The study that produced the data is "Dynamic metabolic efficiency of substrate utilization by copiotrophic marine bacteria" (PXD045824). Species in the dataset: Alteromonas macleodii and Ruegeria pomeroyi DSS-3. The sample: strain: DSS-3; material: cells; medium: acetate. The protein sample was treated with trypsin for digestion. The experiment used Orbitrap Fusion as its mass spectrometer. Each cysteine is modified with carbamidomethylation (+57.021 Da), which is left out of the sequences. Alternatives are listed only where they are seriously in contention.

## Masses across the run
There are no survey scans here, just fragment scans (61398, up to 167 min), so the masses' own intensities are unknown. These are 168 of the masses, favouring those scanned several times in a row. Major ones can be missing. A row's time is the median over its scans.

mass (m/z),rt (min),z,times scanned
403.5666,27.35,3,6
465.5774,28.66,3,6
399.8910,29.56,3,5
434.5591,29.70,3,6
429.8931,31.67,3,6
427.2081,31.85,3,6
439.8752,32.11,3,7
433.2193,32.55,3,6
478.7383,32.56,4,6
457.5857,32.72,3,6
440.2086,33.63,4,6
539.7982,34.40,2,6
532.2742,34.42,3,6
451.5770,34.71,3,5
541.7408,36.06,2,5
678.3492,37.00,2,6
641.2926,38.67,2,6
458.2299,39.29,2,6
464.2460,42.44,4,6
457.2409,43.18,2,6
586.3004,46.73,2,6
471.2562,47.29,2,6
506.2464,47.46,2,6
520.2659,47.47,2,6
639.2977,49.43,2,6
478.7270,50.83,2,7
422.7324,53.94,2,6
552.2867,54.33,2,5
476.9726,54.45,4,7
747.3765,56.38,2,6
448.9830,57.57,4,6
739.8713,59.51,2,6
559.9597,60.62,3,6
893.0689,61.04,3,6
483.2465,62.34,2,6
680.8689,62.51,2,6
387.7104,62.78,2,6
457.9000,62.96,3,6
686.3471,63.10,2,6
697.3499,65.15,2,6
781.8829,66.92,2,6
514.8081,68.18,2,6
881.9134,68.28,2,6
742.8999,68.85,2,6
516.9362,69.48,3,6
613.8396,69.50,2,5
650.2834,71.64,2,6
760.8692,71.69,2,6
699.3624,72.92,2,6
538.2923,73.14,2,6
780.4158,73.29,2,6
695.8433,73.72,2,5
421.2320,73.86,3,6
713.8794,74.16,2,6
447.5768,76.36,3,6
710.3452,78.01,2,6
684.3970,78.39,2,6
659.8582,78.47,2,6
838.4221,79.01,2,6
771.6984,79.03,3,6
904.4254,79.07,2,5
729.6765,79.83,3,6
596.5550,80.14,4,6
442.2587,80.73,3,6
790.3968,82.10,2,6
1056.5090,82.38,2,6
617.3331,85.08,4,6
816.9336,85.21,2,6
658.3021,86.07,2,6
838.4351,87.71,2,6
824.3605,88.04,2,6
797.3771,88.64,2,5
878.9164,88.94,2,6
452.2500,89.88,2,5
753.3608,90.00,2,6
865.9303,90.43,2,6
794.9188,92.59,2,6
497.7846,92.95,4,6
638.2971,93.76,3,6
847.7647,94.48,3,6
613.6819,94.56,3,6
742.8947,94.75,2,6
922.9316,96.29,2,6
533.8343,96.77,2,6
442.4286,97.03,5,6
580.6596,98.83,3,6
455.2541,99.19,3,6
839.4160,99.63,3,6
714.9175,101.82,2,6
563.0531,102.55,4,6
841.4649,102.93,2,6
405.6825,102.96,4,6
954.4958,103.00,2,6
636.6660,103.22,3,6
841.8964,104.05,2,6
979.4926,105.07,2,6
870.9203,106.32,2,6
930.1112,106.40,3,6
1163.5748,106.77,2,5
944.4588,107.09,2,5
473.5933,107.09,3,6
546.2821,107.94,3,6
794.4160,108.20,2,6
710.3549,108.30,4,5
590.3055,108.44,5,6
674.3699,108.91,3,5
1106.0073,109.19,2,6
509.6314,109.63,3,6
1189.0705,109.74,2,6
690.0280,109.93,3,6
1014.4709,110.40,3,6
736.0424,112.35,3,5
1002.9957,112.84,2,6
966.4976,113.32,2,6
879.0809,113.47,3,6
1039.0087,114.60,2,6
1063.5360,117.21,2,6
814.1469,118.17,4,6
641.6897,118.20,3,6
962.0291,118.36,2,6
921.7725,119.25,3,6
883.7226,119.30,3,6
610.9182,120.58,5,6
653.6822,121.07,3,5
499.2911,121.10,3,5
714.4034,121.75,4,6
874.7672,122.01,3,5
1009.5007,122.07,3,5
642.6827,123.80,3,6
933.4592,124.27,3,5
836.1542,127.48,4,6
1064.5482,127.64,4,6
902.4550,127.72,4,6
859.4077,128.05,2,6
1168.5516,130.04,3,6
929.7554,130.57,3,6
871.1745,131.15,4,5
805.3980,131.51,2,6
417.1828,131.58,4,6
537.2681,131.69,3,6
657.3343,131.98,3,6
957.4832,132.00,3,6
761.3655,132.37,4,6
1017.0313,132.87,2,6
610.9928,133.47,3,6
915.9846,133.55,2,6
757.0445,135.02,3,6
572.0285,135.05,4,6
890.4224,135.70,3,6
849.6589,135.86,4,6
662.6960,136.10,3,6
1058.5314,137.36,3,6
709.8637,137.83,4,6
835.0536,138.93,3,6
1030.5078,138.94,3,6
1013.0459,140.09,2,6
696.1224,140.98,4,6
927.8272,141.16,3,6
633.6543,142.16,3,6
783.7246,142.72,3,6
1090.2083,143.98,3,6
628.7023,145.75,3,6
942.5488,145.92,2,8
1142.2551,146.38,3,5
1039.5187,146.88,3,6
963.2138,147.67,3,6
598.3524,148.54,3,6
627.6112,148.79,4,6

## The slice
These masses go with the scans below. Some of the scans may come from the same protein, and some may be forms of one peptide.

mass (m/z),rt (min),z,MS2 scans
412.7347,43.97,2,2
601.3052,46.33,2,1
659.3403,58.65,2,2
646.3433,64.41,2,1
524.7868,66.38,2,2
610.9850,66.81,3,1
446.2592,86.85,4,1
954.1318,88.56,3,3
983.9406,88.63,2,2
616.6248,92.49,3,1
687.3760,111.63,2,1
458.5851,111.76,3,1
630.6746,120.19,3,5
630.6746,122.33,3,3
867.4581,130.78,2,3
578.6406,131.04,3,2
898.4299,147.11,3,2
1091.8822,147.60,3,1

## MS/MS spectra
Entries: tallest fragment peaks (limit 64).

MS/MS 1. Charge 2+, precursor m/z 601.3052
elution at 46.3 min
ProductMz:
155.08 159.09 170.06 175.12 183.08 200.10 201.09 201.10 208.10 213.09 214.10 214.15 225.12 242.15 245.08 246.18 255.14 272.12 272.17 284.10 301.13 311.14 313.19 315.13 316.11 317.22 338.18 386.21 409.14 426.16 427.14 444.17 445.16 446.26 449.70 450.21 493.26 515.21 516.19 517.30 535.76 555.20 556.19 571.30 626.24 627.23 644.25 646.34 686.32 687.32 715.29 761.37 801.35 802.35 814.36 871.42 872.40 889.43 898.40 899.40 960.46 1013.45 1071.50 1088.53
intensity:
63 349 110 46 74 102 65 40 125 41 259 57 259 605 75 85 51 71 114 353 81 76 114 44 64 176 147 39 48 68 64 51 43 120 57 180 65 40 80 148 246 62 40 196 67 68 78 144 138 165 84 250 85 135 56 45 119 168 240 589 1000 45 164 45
Likeliest peptide: IQAQDEAEAVK
Probability correct: 99%
Alternatives: none found
Protein: Protein-export membrane protein SecF (secF, Q5LR12)
Labelled peaks: 246.18 (y2); 317.22 (y3); 446.26 (y4); 517.30 (y5); 646.34 (y6); 761.37 (y7); 889.43 (y8); 960.46 (y9); 1088.53 (y10); 242.15 (b2); 313.19 (b3); 871.42 (y8-H2O); 872.40 (y8-NH3); 1071.50 (y10-NH3); 535.76 (y10-H2O(2+)); 225.12 (b2-NH3); 214.15 (a2); 183.08 (int(EA-H2O)); 200.10 (int(QA)); 201.09 (int(EA)); 245.08 (int(DE)); 272.12 (int(AEA)); 315.13 (int(AQD)); 316.11 (int(DEA)); 444.17 (int(AQDE)); 445.16 (int(DEAE))
Looks chimeric with: WNPDDGQNPR (2+), giving 175.12 (y1); 272.17 (y2); 301.13 (b2); 386.21 (y3); 571.30 (y5); 686.32 (y6); 801.35 (y7); 898.40 (y8)

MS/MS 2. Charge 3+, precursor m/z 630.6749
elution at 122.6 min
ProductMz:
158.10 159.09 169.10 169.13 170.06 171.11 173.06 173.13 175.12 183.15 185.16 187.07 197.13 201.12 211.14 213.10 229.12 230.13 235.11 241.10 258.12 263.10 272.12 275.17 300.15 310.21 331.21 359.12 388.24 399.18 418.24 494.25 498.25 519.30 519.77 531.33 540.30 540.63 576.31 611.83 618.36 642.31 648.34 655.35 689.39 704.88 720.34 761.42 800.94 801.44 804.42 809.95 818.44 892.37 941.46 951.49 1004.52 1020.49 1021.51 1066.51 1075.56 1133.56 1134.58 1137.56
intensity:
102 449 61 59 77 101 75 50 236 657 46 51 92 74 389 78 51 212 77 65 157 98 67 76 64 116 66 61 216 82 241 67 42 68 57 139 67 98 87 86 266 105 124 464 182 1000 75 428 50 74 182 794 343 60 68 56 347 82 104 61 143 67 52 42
Likeliest peptide: GDVPIVSALSTLAYDGRR
Probability correct: 99%
Alternatives: none found
Protein: Peptidoglycan-binding protein, putative (SPO3617, Q5LME6)
Labelled peaks: 175.12 (y1); 388.24 (y3); 519.77 (y9(2+)); 576.31 (y10(2+)); 611.83 (y11(2+)); 655.35 (y12(2+)); 704.88 (y13(2+)); 761.42 (y14(2+)); 809.95 (y15(2+)); 540.30 (y15(3+)); 173.06 (b2); 272.12 (b3); 720.34 (y6-NH3); 1021.51 (y9-NH3); 1134.58 (y10-NH3); 800.94 (y15-H2O(2+)); 310.21 (int(VPI)); 540.63 (y15(3+) iso1); 801.44 (y15-H2O(2+) iso1)
Looks chimeric with: VALDQDLADFDASLSGVR (3+), giving 171.11 (b2); 331.21 (y3); 418.24 (y4); 531.33 (y5); 618.36 (y6); 642.31 (b6); 689.39 (y7); 804.42 (y8); 941.46 (b9); 951.49 (y9); 1066.51 (y10)

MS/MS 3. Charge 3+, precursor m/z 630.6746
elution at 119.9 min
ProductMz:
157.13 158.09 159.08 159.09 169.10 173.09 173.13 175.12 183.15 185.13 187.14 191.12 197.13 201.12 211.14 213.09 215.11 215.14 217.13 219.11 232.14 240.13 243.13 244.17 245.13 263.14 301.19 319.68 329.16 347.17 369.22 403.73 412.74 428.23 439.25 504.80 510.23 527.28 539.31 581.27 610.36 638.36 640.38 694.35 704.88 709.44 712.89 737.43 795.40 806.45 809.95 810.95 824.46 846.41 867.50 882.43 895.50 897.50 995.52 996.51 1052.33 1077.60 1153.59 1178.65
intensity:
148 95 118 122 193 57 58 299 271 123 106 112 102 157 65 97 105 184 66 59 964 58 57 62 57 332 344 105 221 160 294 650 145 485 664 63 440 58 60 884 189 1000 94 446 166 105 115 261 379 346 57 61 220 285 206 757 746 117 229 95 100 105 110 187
Likeliest peptide: RGDVPIVSALSTLAYDGR
Probability correct: 99%
Alternatives: none found
Protein: Peptidoglycan-binding protein, putative (SPO3617, Q5LME6)
Labelled peaks: 175.12 (y1); 232.14 (y2); 347.17 (y3); 510.23 (y4); 581.27 (y5); 694.35 (y6); 795.40 (y7); 882.43 (y8); 995.52 (y9); 1153.59 (y11); 329.16 (b3); 428.23 (b4); 263.14 (b5(2+)); 638.36 (b6); 319.68 (b6(2+)); 737.43 (b7); 369.22 (b7(2+)); 824.46 (b8); 412.74 (b8(2+)); 895.50 (b9); 504.80 (b10(2+)); 158.09 (y1-NH3); 215.11 (y2-NH3); 806.45 (b8-H2O); 403.73 (b8-H2O(2+)); 439.25 (b9-H2O(2+)); 1077.60 (b11-H2O); 539.31 (b11-H2O(2+)); 1178.65 (b12-H2O); 610.36 (a6); 709.44 (a7); 867.50 (a9); 157.13 (int(AL-CO)); 159.08 (int(SA)); 173.13 (int(LS-CO)); 183.15 (int(PI-CO)); 185.13 (int(AL)); 187.14 (int(TL-CO)); 197.13 (int(VP)); 201.12 (int(LS)); 211.14 (int(PI)); 215.14 (int(TL))

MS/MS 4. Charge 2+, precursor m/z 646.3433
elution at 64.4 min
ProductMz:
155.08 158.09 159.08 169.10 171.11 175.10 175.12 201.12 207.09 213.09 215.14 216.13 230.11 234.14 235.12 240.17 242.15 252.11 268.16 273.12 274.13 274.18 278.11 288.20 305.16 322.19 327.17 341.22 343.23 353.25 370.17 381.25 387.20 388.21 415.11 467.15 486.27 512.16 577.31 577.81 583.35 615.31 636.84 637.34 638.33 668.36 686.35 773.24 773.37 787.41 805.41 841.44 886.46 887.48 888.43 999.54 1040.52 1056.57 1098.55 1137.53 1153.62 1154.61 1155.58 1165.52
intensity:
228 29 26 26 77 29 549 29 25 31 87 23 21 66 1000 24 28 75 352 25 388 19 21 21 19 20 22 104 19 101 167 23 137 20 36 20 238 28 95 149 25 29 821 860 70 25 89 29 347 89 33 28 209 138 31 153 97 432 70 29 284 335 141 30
Likeliest peptide: no reliable match

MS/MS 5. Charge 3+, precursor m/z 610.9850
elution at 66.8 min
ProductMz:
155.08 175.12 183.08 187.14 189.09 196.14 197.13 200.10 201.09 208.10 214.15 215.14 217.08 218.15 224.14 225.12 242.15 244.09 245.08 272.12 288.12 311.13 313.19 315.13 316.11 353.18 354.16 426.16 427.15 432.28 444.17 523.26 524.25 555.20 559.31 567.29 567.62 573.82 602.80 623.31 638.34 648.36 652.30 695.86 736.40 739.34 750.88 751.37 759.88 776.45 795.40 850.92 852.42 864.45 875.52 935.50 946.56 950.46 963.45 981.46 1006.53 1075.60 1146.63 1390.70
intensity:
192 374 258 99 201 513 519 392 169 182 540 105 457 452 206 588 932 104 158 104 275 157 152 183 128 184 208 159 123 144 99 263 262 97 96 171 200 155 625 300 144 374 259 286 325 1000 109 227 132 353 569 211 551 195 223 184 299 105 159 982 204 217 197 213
Compared with scan 1, the neutral mass is about 629.34 Da heavier. Shared peaks include that scan's b2 and b3. Moved by the same mass: that scan's y2 to 875.52 (y8 here), y3 to 946.56 (y9 here), y4 to 1075.60 (y10 here), y5 to 1146.63 (y11 here), y7 to 1390.70 (y13 here).
Likeliest peptide: IQAQDEAEAVKSETIAK
Probability correct: 99%
Alternatives: none found
Protein: Protein-export membrane protein SecF (secF, Q5LR12)
Labelled peaks: 218.15 (y2); 432.28 (y4); 648.36 (y6); 776.45 (y7); 875.52 (y8); 946.56 (y9); 1075.60 (y10); 1146.63 (y11); 573.82 (y11(2+)); 638.34 (y12(2+)); 1390.70 (y13); 695.86 (y13(2+)); 759.88 (y14(2+)); 795.40 (y15(2+)); 242.15 (b2); 313.19 (b3); 750.88 (y14-H2O(2+)); 751.37 (y14-NH3(2+)); 850.92 (y16-NH3(2+)); 224.14 (b2-H2O); 225.12 (b2-NH3); 214.15 (a2); 183.08 (int(EA-H2O)); 187.14 (int(TI-CO)); 189.09 (int(SE-CO)); 197.13 (int(TI-H2O)); 200.10 (int(QA)); 201.09 (int(EA)); 215.14 (int(TI)); 217.08 (int(SE)); 244.09 (int(QD)); 245.08 (int(DE)); 272.12 (int(AEA)); 315.13 (int(AQD)); 444.17 (int(AQDE))

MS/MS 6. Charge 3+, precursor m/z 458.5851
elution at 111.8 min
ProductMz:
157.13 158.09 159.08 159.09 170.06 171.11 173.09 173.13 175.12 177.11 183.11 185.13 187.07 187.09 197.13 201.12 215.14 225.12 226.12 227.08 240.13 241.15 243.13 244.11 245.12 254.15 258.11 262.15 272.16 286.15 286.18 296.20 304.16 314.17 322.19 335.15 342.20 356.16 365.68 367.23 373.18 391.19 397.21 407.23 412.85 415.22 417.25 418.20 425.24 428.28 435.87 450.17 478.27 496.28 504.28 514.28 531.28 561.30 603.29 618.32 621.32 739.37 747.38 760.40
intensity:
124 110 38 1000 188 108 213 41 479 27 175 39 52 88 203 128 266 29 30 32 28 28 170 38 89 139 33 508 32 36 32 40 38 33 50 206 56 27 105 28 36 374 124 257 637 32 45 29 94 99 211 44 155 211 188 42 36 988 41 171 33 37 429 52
Likeliest peptide: EIVTAIWGLESR
Probability correct: 99%
Alternatives: none found
Protein: Peptidoglycan-binding protein, putative (SPO3617, Q5LME6)
Labelled peaks: 175.12 (y1); 262.15 (y2); 391.19 (y3); 504.28 (y4); 561.30 (y5); 747.38 (y6); 243.13 (b2); 342.20 (b3); 514.28 (b5); 158.09 (y1-NH3); 245.12 (y2-NH3); 373.18 (y3-H2O); 365.68 (y6-NH3(2+)); 225.12 (b2-H2O); 425.24 (b4-H2O); 496.28 (b5-H2O); 215.14 (a2); 157.13 (int(AI-CO)); 171.11 (int(GL)); 173.09 (int(TA)); 173.13 (int(VT-CO)); 183.11 (int(VT-H2O)); 185.13 (int(AI)); 201.12 (int(VT)); 244.11 (int(WG)); 254.15 (int(VTA-H2O)); 272.16 (int(VTA)); 286.18 (int(TAI)); 159.09 (immonium W)

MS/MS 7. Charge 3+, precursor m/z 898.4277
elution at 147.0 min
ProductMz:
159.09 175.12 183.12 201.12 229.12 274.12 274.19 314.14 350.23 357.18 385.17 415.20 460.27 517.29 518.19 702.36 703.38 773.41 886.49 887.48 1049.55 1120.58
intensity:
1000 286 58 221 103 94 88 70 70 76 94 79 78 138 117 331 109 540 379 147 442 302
Likeliest peptide: DIWSEDPTDALASTAAYLANAGWVR
Probability correct: 90%
Alternatives: none found
Protein: Peptidoglycan-binding protein, putative (SPO3617, Q5LME6)
Labelled peaks: 175.12 (y1); 274.19 (y2); 460.27 (y3); 517.29 (y4); 702.36 (y6); 773.41 (y7); 886.49 (y8); 1049.55 (y9); 1120.58 (y10); 229.12 (b2); 415.20 (b3); 201.12 (a2); 274.12 (int(WS)); 314.14 (int(DPT)); 385.17 (int(PTDA)); 518.19 (int(WSED)); 159.09 (immonium W)

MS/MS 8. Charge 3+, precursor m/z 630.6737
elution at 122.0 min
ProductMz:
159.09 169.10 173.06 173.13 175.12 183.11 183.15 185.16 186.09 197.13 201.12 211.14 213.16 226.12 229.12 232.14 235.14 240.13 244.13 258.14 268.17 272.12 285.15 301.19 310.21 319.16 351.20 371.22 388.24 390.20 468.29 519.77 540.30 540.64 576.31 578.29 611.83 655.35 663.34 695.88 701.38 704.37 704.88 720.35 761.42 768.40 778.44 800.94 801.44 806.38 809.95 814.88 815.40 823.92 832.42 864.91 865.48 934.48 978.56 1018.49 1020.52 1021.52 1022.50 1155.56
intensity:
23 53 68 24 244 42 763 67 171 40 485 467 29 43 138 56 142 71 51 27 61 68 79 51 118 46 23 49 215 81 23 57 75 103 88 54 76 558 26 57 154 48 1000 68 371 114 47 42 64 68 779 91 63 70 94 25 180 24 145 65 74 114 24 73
Same precursor as scan 2. The peaks in common include scan 2's y9(2+), y10(2+), y11(2+), y12(2+), y13(2+), y14(2+), y15(2+) and y15(3+).
Likeliest peptide: GDVPIVSALSTLAYDGRR
Probability correct: 99%
Alternatives: none found
Protein: Peptidoglycan-binding protein, putative (SPO3617, Q5LME6)
Labelled peaks: 175.12 (y1); 388.24 (y3); 519.77 (y9(2+)); 576.31 (y10(2+)); 611.83 (y11(2+)); 655.35 (y12(2+)); 704.88 (y13(2+)); 761.42 (y14(2+)); 809.95 (y15(2+)); 540.30 (y15(3+)); 173.06 (b2); 272.12 (b3); 371.22 (y3-NH3); 720.35 (y6-NH3); 934.48 (y8-NH3); 1020.52 (y9-H2O); 695.88 (y13-H2O(2+)); 800.94 (y15-H2O(2+)); 801.44 (y15-NH3(2+)); 244.13 (a3); 173.13 (int(LS-CO)); 183.11 (int(LS-H2O)); 183.15 (int(PI-CO)); 185.16 (int(IV-CO)); 197.13 (int(VP)); 201.12 (int(LS)); 211.14 (int(PI)); 213.16 (int(IV)); 240.13 (int(VSA-H2O)); 258.14 (int(VSA)); 310.21 (int(VPI)); 540.64 (y15(3+) iso1)
Looks chimeric with: DLEPLGLHWMPTLAGDK (3+), giving 229.12 (b2); 319.16 (y3); 390.20 (y4); 701.38 (y7); 832.42 (y8); 1155.56 (y10)

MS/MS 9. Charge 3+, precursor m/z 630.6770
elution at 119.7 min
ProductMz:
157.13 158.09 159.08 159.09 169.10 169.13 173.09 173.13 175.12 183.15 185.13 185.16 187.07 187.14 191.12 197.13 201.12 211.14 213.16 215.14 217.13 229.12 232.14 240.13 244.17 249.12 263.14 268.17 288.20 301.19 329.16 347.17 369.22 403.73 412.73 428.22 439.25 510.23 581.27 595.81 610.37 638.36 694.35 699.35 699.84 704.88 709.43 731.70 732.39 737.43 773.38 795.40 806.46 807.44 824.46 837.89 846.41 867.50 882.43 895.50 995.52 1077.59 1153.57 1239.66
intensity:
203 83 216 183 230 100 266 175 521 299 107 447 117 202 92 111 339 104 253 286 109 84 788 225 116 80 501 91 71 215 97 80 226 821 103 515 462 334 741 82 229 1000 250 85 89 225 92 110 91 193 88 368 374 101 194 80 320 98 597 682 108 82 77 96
The same precursor as scan 3 and at about the same time. The peaks in common include scan 3's y3, y4, y5, y6, y7, y8, y9 and y11.
Likeliest peptide: RGDVPIVSALSTLAYDGR
Probability correct: 90%
Alternatives: none found
Protein: Peptidoglycan-binding protein, putative (SPO3617, Q5LME6)
Labelled peaks: 175.12 (y1); 232.14 (y2); 347.17 (y3); 510.23 (y4); 581.27 (y5); 694.35 (y6); 795.40 (y7); 882.43 (y8); 995.52 (y9); 1153.57 (y11); 329.16 (b3); 428.22 (b4); 263.14 (b5(2+)); 638.36 (b6); 737.43 (b7); 369.22 (b7(2+)); 824.46 (b8); 412.73 (b8(2+)); 895.50 (b9); 158.09 (y1-NH3); 806.46 (b8-H2O); 807.44 (b8-NH3); 403.73 (b8-H2O(2+)); 439.25 (b9-H2O(2+)); 610.37 (a6); 709.43 (a7); 867.50 (a9); 157.13 (int(AL-CO)); 159.08 (int(SA)); 169.13 (int(VP-CO)); 173.13 (int(LS-CO)); 183.15 (int(PI-CO)); 185.13 (int(AL)); 185.16 (int(IV-CO)); 187.14 (int(TL-CO)); 197.13 (int(VP)); 201.12 (int(LS)); 211.14 (int(PI)); 213.16 (int(IV)); 215.14 (int(TL))

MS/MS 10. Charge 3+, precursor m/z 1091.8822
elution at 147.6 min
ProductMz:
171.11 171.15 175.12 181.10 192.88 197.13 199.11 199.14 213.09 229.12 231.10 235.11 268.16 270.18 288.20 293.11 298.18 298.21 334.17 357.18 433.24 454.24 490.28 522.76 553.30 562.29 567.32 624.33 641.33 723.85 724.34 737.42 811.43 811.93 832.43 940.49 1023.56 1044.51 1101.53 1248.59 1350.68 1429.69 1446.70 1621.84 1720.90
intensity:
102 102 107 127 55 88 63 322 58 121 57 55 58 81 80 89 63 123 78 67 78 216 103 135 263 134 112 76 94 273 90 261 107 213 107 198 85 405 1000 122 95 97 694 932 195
Likeliest peptide: GALDPLGLGDITITEVFDPTFGPDENVAMIR
Probability correct: 90%
Alternatives: none found
Protein: Protein-export membrane protein SecF (secF, Q5LR12)
Labelled peaks: 175.12 (y1); 288.20 (y2); 490.28 (y4); 832.43 (y7); 1044.51 (y9); 522.76 (y9(2+)); 1101.53 (y10); 1248.59 (y11); 1446.70 (y13); 723.85 (y13(2+)); 357.18 (b4); 567.32 (b6); 624.33 (b7); 737.42 (b8); 1429.69 (y13-NH3); 171.11 (int(LG)); 181.10 (int(PT-H2O)); 199.11 (int(PT)); 213.09 (int(DP)); 229.12 (int(LD)); 231.10 (int(TE)); 268.16 (int(PLG)); 553.30 (int(PLGLGD))

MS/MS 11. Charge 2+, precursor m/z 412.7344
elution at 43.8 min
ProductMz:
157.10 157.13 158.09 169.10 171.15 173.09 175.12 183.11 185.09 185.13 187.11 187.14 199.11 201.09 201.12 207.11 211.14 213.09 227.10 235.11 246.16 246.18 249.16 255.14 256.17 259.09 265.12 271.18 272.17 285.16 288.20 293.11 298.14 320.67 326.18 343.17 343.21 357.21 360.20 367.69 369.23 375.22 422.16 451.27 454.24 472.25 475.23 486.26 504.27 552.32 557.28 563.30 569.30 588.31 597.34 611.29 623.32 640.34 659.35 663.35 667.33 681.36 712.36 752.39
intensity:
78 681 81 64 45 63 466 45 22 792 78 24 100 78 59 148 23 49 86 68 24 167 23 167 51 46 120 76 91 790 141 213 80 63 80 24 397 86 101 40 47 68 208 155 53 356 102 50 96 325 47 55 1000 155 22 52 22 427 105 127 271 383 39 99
Likeliest peptide: ALAPEAPR
Probability correct: 99%
Alternatives: none found
Protein: Uncharacterized protein (SPO1128, Q5LUC6)
Labelled peaks: 175.12 (y1); 272.17 (y2); 343.21 (y3); 472.25 (y4); 569.30 (y5); 285.16 (y5(2+)); 640.34 (y6); 320.67 (y6(2+)); 185.13 (b2); 256.17 (b3); 158.09 (y1-NH3); 255.14 (y2-NH3); 326.18 (y3-NH3); 454.24 (y4-H2O); 623.32 (y6-NH3); 157.13 (a2); 169.10 (int(AP)); 173.09 (int(EA-CO)); 199.11 (int(PE-CO)); 201.09 (int(EA)); 227.10 (int(PE)); 298.14 (int(APE))

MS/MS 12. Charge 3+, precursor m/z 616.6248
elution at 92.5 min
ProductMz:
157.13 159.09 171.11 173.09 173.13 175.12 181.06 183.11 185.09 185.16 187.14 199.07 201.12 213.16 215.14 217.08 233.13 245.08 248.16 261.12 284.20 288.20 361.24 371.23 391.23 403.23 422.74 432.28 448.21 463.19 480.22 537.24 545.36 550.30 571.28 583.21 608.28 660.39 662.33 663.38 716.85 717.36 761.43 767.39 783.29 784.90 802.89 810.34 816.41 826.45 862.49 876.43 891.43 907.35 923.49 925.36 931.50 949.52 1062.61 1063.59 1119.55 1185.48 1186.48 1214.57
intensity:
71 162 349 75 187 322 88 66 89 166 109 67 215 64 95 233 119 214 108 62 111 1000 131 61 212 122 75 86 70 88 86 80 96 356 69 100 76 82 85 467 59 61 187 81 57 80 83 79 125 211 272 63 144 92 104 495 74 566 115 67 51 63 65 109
Likeliest peptide: AAAEHGASDDPYLFDLR
Probability correct: 99%
Alternatives: none found
Protein: Uncharacterized protein (SPO1128, Q5LUC6)
Labelled peaks: 175.12 (y1); 288.20 (y2); 403.23 (y3); 550.30 (y4); 663.38 (y5); 826.45 (y6); 923.49 (y7); 480.22 (b5); 537.24 (b6); 608.28 (b7); 810.34 (b9); 925.36 (b10); 463.19 (b10(2+)); 1185.48 (b12); 907.35 (b10-H2O); 1186.48 (b12 iso1)

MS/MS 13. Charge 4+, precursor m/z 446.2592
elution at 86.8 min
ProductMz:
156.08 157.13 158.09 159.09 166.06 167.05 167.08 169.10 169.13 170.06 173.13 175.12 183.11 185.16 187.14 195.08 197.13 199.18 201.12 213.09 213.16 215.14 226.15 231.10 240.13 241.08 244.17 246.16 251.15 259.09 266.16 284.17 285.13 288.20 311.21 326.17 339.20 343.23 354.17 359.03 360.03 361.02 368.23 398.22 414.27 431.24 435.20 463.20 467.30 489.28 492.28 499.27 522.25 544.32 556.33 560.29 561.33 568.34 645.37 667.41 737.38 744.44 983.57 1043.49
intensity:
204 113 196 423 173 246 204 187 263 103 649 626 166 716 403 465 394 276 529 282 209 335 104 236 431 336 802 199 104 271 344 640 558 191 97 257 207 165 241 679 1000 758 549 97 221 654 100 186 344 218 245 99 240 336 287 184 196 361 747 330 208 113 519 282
Likeliest peptide: EEIVTVKPAAVTLFHK
Probability correct: 99%
Alternatives: none found
Protein: Uncharacterized protein (SPO1128, Q5LUC6)
Labelled peaks: 284.17 (y2); 431.24 (y3); 544.32 (y4); 645.37 (y5); 744.44 (y6); 983.57 (y9); 492.28 (y9(2+)); 556.33 (y10(2+)); 259.09 (b2); 266.16 (y2-H2O); 241.08 (b2-H2O); 354.17 (b3-H2O); 231.10 (a2); 240.13 (int(PAA)); 339.20 (int(PAAV)); 368.23 (int(KPAA)); 398.22 (int(LFH)); 499.27 (int(TLFH))

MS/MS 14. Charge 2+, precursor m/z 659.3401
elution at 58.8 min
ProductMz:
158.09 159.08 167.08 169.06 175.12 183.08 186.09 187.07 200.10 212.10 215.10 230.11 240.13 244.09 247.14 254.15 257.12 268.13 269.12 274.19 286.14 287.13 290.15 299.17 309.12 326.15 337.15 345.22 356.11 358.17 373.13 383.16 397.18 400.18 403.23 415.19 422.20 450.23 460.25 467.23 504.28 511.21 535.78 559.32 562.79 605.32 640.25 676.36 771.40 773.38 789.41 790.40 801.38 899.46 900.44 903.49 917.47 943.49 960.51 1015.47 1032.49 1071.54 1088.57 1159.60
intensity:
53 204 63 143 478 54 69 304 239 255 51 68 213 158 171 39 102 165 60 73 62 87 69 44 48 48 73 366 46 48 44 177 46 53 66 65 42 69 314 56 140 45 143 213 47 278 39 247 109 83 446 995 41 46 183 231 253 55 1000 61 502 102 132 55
Likeliest peptide: ASAQGINATTLDR
Probability correct: 99%
Alternatives: none found
Protein: Peptidoglycan-binding protein, putative (SPO3617, Q5LME6)
Labelled peaks: 175.12 (y1); 290.15 (y2); 403.23 (y3); 504.28 (y4); 605.32 (y5); 676.36 (y6); 790.40 (y7); 903.49 (y8); 960.51 (y9); 1088.57 (y10); 1159.60 (y11); 159.08 (b2); 230.11 (b3); 358.17 (b4); 415.19 (b5); 158.09 (y1-NH3); 773.38 (y7-NH3); 943.49 (y9-NH3); 1071.54 (y10-NH3); 535.78 (y10-H2O(2+)); 212.10 (b3-H2O); 397.18 (b5-H2O); 186.09 (int(QG)); 200.10 (int(AQ)); 257.12 (int(AQG)); 269.12 (int(SAQ-H2O)); 287.13 (int(SAQ)); 299.17 (int(QGI))
Looks chimeric with: EGVDQETVDAVR (2+), giving 187.07 (b2); 274.19 (y2); 286.14 (b3); 345.22 (y3); 460.25 (y4); 559.32 (y5); 789.41 (y7); 917.47 (y8); 1032.49 (y9)

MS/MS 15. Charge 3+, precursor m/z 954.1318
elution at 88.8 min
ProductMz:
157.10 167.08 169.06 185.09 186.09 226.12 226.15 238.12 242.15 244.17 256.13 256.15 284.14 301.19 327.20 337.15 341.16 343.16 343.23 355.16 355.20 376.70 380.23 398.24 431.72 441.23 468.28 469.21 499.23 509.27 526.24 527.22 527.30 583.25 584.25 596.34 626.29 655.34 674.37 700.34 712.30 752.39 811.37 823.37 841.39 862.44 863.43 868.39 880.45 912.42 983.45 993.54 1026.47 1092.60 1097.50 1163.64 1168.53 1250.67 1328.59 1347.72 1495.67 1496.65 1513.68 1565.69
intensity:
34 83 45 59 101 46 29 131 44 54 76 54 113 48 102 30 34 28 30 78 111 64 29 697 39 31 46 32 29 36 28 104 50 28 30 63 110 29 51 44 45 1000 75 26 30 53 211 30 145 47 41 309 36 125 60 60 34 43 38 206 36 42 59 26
Likeliest peptide: GQPWGGEVGSAAANSGSPSAVLQPQEPGPK
Probability correct: 99%
Alternatives: none found
Protein: Peptidoglycan-binding protein, putative (SPO3617, Q5LME6)
Labelled peaks: 244.17 (y2); 301.19 (y3); 398.24 (y4); 655.34 (y6); 752.39 (y7); 376.70 (y7(2+)); 880.45 (y8); 993.54 (y9); 1092.60 (y10); 1163.64 (y11); 1250.67 (y12); 1347.72 (y13); 674.37 (y13(2+)); 186.09 (b2); 469.21 (b4); 526.24 (b5); 712.30 (b7); 811.37 (b8); 868.39 (b9); 1026.47 (b11); 1097.50 (b12); 1168.53 (b13); 226.15 (y2-H2O); 380.23 (y4-H2O); 509.27 (y5-H2O); 862.44 (y8-H2O); 863.43 (y8-NH3); 431.72 (y8-H2O(2+)); 169.06 (b2-NH3); 1496.65 (b17-NH3); 157.10 (int(VG)); 167.08 (int(SP-H2O)); 185.09 (int(SP)); 226.12 (int(QP)); 238.12 (int(PSA-H2O)); 242.15 (int(LQ)); 256.13 (int(PSA)); 256.15 (int(PW-CO)); 284.14 (int(PW)); 337.15 (int(PQE-H2O)); 341.16 (int(PWG)); 343.16 (int(GGEV)); 355.16 (int(PQE)); 355.20 (int(PSAV)); 468.28 (int(PSAVL)); 596.34 (int(PSAVLQ)); 626.29 (int(PWGGEV))

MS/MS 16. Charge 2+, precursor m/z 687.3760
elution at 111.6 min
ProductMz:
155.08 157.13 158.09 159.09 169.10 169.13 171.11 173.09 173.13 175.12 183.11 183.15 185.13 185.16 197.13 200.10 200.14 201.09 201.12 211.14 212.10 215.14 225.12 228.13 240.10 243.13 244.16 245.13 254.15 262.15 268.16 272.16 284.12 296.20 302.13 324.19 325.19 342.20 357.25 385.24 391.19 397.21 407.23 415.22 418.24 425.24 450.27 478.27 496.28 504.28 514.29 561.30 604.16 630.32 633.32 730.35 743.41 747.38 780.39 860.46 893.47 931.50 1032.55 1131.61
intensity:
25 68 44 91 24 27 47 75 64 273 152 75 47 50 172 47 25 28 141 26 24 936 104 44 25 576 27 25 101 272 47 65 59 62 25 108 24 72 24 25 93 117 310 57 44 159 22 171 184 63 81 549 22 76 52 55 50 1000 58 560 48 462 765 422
The same neutral mass as scan 6, at another charge and at about the same time. Shared peaks include that scan's b3, b5, y1, y2, y3, y4, y5 and y6.
Likeliest peptide: EIVTAIWGLESR
Probability correct: 99%
Alternatives: none found
Protein: Peptidoglycan-binding protein, putative (SPO3617, Q5LME6)
Labelled peaks: 175.12 (y1); 262.15 (y2); 391.19 (y3); 504.28 (y4); 561.30 (y5); 747.38 (y6); 860.46 (y7); 931.50 (y8); 1032.55 (y9); 1131.61 (y10); 243.13 (b2); 342.20 (b3); 514.29 (b5); 158.09 (y1-NH3); 245.13 (y2-NH3); 730.35 (y6-NH3); 225.12 (b2-H2O); 324.19 (b3-H2O); 425.24 (b4-H2O); 496.28 (b5-H2O); 215.14 (a2); 155.08 (int(TA-H2O)); 157.13 (int(AI-CO)); 171.11 (int(GL)); 173.09 (int(TA)); 173.13 (int(VT-CO)); 183.11 (int(VT-H2O)); 185.13 (int(AI)); 201.12 (int(VT)); 254.15 (int(VTA-H2O)); 272.16 (int(VTA)); 385.24 (int(IVTA)); 159.09 (immonium W)

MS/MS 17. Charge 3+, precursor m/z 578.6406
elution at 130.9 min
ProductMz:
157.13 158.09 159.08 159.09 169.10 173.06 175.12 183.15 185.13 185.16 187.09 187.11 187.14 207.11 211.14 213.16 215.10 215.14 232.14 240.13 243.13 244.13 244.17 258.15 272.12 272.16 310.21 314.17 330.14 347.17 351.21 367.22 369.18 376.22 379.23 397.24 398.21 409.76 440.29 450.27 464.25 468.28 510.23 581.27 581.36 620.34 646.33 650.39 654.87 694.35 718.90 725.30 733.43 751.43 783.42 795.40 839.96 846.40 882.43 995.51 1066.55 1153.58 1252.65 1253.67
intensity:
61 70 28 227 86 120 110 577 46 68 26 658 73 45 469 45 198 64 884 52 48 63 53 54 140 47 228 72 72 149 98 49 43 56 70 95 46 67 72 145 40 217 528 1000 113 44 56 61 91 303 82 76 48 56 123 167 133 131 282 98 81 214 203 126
Relative to scan 8, the neutral mass is about 156.10 Da lighter. Recurring here: scan 8's b2, b3 and y1. Moved by the same mass: that scan's y3 to 232.14 (y2 here).
Likeliest peptide: GDVPIVSALSTLAYDGR
Probability correct: 99%
Alternatives: none found
Protein: Peptidoglycan-binding protein, putative (SPO3617, Q5LME6)
Labelled peaks: 175.12 (y1); 232.14 (y2); 347.17 (y3); 510.23 (y4); 581.27 (y5); 694.35 (y6); 795.40 (y7); 882.43 (y8); 995.51 (y9); 1066.55 (y10); 1153.58 (y11); 1252.65 (y12); 173.06 (b2); 272.12 (b3); 369.18 (b4); 158.09 (y1-NH3); 330.14 (y3-NH3); 464.25 (b5-H2O); 244.13 (a3); 157.13 (int(AL-CO)); 159.08 (int(SA)); 169.10 (int(VS-H2O)); 183.15 (int(PI-CO)); 185.13 (int(AL)); 185.16 (int(IV-CO)); 187.11 (int(VS)); 187.14 (int(TL-CO)); 211.14 (int(PI)); 213.16 (int(IV)); 215.10 (int(DV)); 215.14 (int(TL)); 240.13 (int(VSA-H2O)); 258.15 (int(VSA)); 272.16 (int(SAL)); 310.21 (int(VPI)); 397.24 (int(PIVS)); 468.28 (int(PIVSA)); 581.36 (int(PIVSAL))

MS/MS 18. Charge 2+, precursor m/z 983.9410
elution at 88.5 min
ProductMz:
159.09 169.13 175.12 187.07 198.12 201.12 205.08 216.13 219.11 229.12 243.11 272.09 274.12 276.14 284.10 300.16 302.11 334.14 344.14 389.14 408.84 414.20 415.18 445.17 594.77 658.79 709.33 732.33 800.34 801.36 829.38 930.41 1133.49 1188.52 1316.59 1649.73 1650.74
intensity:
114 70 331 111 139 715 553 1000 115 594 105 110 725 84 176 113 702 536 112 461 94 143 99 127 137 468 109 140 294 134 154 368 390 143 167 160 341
Likeliest peptide: DWSKPTNTSGNQFADIDA
Probability correct: 90%
Alternatives: none found
Protein: Protein-export membrane protein SecF (secF, Q5LR12)
Labelled peaks: 205.08 (y2); 302.11 (b2); 389.14 (b3); 829.38 (b7); 1188.52 (b11); 594.77 (b11(2+)); 1316.59 (b12); 658.79 (b12(2+)); 732.33 (b13(2+)); 1649.73 (b15); 187.07 (y2-H2O); 300.16 (y3-H2O); 415.18 (y4-H2O); 284.10 (b2-H2O); 930.41 (b17-H2O(2+)); 274.12 (a2); 198.12 (int(SK-H2O)); 201.12 (int(DI-CO)); 216.13 (int(SK)); 219.11 (int(FA)); 229.12 (int(DI)); 243.11 (int(NQ)); 276.14 (int(QF)); 334.14 (int(FAD)); 344.14 (int(DID)); 414.20 (int(PTNT)); 159.09 (immonium W)

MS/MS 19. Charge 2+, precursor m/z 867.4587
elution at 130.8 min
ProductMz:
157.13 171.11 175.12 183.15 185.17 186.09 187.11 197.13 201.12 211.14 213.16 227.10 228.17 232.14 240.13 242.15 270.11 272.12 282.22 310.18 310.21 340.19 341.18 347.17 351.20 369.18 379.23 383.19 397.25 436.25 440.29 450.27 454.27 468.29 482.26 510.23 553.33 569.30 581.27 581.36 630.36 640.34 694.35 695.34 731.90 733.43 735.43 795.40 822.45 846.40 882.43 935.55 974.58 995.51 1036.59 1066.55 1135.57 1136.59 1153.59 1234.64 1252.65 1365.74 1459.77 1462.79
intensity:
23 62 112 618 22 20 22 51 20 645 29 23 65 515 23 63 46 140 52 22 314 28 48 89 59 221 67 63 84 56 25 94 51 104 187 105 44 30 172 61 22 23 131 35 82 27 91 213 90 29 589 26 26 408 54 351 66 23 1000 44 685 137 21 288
The same neutral mass as scan 17, at another charge and at about the same time. The peaks in common include scan 17's y5, y6, y7, y8, y9, y10, y11 and y12.
Likeliest peptide: GDVPIVSALSTLAYDGR
Probability correct: 99%
Alternatives: none found
Protein: Peptidoglycan-binding protein, putative (SPO3617, Q5LME6)
Labelled peaks: 175.12 (y1); 232.14 (y2); 347.17 (y3); 510.23 (y4); 581.27 (y5); 694.35 (y6); 795.40 (y7); 882.43 (y8); 995.51 (y9); 1066.55 (y10); 1153.59 (y11); 1252.65 (y12); 1365.74 (y13); 1462.79 (y14); 731.90 (y14(2+)); 272.12 (b3); 369.18 (b4); 482.26 (b5); 1135.57 (y11-H2O); 1234.64 (y12-H2O); 341.18 (a4); 454.27 (a5); 183.15 (int(PI-CO)); 185.17 (int(IV-CO)); 187.11 (int(VS)); 197.13 (int(VP)); 201.12 (int(LS)); 211.14 (int(PI)); 213.16 (int(IV)); 310.21 (int(VPI)); 397.25 (int(PIVS))

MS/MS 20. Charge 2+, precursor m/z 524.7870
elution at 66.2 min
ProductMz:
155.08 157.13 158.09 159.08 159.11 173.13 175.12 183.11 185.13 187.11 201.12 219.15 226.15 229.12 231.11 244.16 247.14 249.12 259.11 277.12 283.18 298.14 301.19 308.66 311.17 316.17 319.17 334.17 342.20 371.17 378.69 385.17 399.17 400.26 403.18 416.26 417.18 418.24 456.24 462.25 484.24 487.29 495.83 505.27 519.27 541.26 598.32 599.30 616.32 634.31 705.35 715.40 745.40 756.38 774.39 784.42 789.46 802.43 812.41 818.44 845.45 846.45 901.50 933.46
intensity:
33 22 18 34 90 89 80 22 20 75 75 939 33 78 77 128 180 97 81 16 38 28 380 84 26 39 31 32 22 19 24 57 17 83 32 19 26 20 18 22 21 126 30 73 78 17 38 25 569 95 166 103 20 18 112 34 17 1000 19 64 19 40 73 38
Likeliest peptide: FVSVESVGPK
Probability correct: 99%
Alternatives: none found
Protein: Protein-export membrane protein SecF (secF, Q5LR12)
Labelled peaks: 244.16 (y2); 301.19 (y3); 400.26 (y4); 487.29 (y5); 616.32 (y6); 308.66 (y6(2+)); 715.40 (y7); 802.43 (y8); 901.50 (y9); 247.14 (b2); 334.17 (b3); 226.15 (y2-H2O); 283.18 (y3-H2O); 598.32 (y6-H2O); 599.30 (y6-NH3); 784.42 (y8-H2O); 316.17 (b3-H2O); 219.15 (a2); 155.08 (int(GP)); 159.11 (int(VS-CO)); 187.11 (int(VS)); 201.12 (int(VE-CO)); 229.12 (int(VE)); 403.18 (int(SVES))

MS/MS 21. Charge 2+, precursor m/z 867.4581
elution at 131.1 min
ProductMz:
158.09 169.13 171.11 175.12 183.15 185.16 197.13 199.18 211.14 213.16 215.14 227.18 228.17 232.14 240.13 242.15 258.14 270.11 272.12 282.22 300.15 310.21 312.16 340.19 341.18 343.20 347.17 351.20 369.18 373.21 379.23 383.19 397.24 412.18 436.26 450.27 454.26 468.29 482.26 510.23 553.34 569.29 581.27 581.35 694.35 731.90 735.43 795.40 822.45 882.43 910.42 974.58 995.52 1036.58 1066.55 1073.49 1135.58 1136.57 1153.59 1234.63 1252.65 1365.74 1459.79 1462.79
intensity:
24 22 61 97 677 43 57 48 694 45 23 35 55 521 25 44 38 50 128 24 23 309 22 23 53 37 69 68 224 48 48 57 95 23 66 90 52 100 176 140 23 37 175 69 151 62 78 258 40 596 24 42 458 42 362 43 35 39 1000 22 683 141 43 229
Same precursor as scan 19 and at about the same time. Shared peaks include scan 19's y8, y9, y10, y11, y12, y13, y14 and y14(2+).
Likeliest peptide: GDVPIVSALSTLAYDGR
Probability correct: 99%
Alternatives: none found
Protein: Peptidoglycan-binding protein, putative (SPO3617, Q5LME6)
Labelled peaks: 175.12 (y1); 232.14 (y2); 347.17 (y3); 510.23 (y4); 581.27 (y5); 694.35 (y6); 795.40 (y7); 882.43 (y8); 995.52 (y9); 1066.55 (y10); 1153.59 (y11); 1252.65 (y12); 1365.74 (y13); 1462.79 (y14); 731.90 (y14(2+)); 272.12 (b3); 369.18 (b4); 482.26 (b5); 158.09 (y1-NH3); 1135.58 (y11-H2O); 341.18 (a4); 454.26 (a5); 169.13 (int(VP-CO)); 183.15 (int(PI-CO)); 185.16 (int(IV-CO)); 197.13 (int(VP)); 211.14 (int(PI)); 213.16 (int(IV)); 215.14 (int(TL)); 240.13 (int(VSA-H2O)); 258.14 (int(VSA)); 310.21 (int(VPI)); 312.16 (int(DVP)); 373.21 (int(ALST)); 397.24 (int(PIVS)); 468.29 (int(PIVSA)); 1136.57 (y11-H2O iso1)

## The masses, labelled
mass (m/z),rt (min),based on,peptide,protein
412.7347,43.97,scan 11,ALAPEAPR,Uncharacterized protein (Q5LUC6)
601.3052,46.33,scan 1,IQAQDEAEAVK,secF
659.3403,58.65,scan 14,ASAQGINATTLDR,"Peptidoglycan-binding protein, putative (Q5LME6)"
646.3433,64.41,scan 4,unassigned,-
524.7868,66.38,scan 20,FVSVESVGPK,secF
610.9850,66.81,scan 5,IQAQDEAEAVKSETIAK,secF
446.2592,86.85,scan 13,EEIVTVKPAAVTLFHK,Uncharacterized protein (Q5LUC6)
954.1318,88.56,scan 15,GQPWGGEVGSAAANSGSPSAVLQPQEPGPK,"Peptidoglycan-binding protein, putative (Q5LME6)"
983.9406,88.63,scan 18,DWSKPTNTSGNQFADIDA,secF
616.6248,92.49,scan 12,AAAEHGASDDPYLFDLR,Uncharacterized protein (Q5LUC6)
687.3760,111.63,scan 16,EIVTAIWGLESR,"Peptidoglycan-binding protein, putative (Q5LME6)"
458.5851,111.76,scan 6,EIVTAIWGLESR,"Peptidoglycan-binding protein, putative (Q5LME6)"
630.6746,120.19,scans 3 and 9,RGDVPIVSALSTLAYDGR,"Peptidoglycan-binding protein, putative (Q5LME6)"
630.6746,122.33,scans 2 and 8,GDVPIVSALSTLAYDGRR,"Peptidoglycan-binding protein, putative (Q5LME6)"
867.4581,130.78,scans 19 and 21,GDVPIVSALSTLAYDGR,"Peptidoglycan-binding protein, putative (Q5LME6)"
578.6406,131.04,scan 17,GDVPIVSALSTLAYDGR,"Peptidoglycan-binding protein, putative (Q5LME6)"
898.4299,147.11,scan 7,DIWSEDPTDALASTAAYLANAGWVR,"Peptidoglycan-binding protein, putative (Q5LME6)"
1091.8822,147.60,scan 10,GALDPLGLGDITITEVFDPTFGPDENVAMIR,secF

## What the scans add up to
- Scans 1, 5, 10, 18 and 20: 5 peptides of Protein-export membrane protein SecF (secF, Q5LR12). These scans cover residues 68-115, 129-138 and 305-322 of its 322 residues.
- Scans 2, 3, 6, 7, 8, 9, 14, 15, 16, 17, 19 and 21: 7 peptides of Peptidoglycan-binding protein, putative (SPO3617, Q5LME6). These scans cover residues 57-69, 133-144, 149-167 and 224-278 of its 385 residues.
- Scans 11, 12 and 13: 3 peptides of Uncharacterized protein (SPO1128, Q5LUC6). These scans cover residues 112-127, 178-194 and 219-226 of its 266 residues.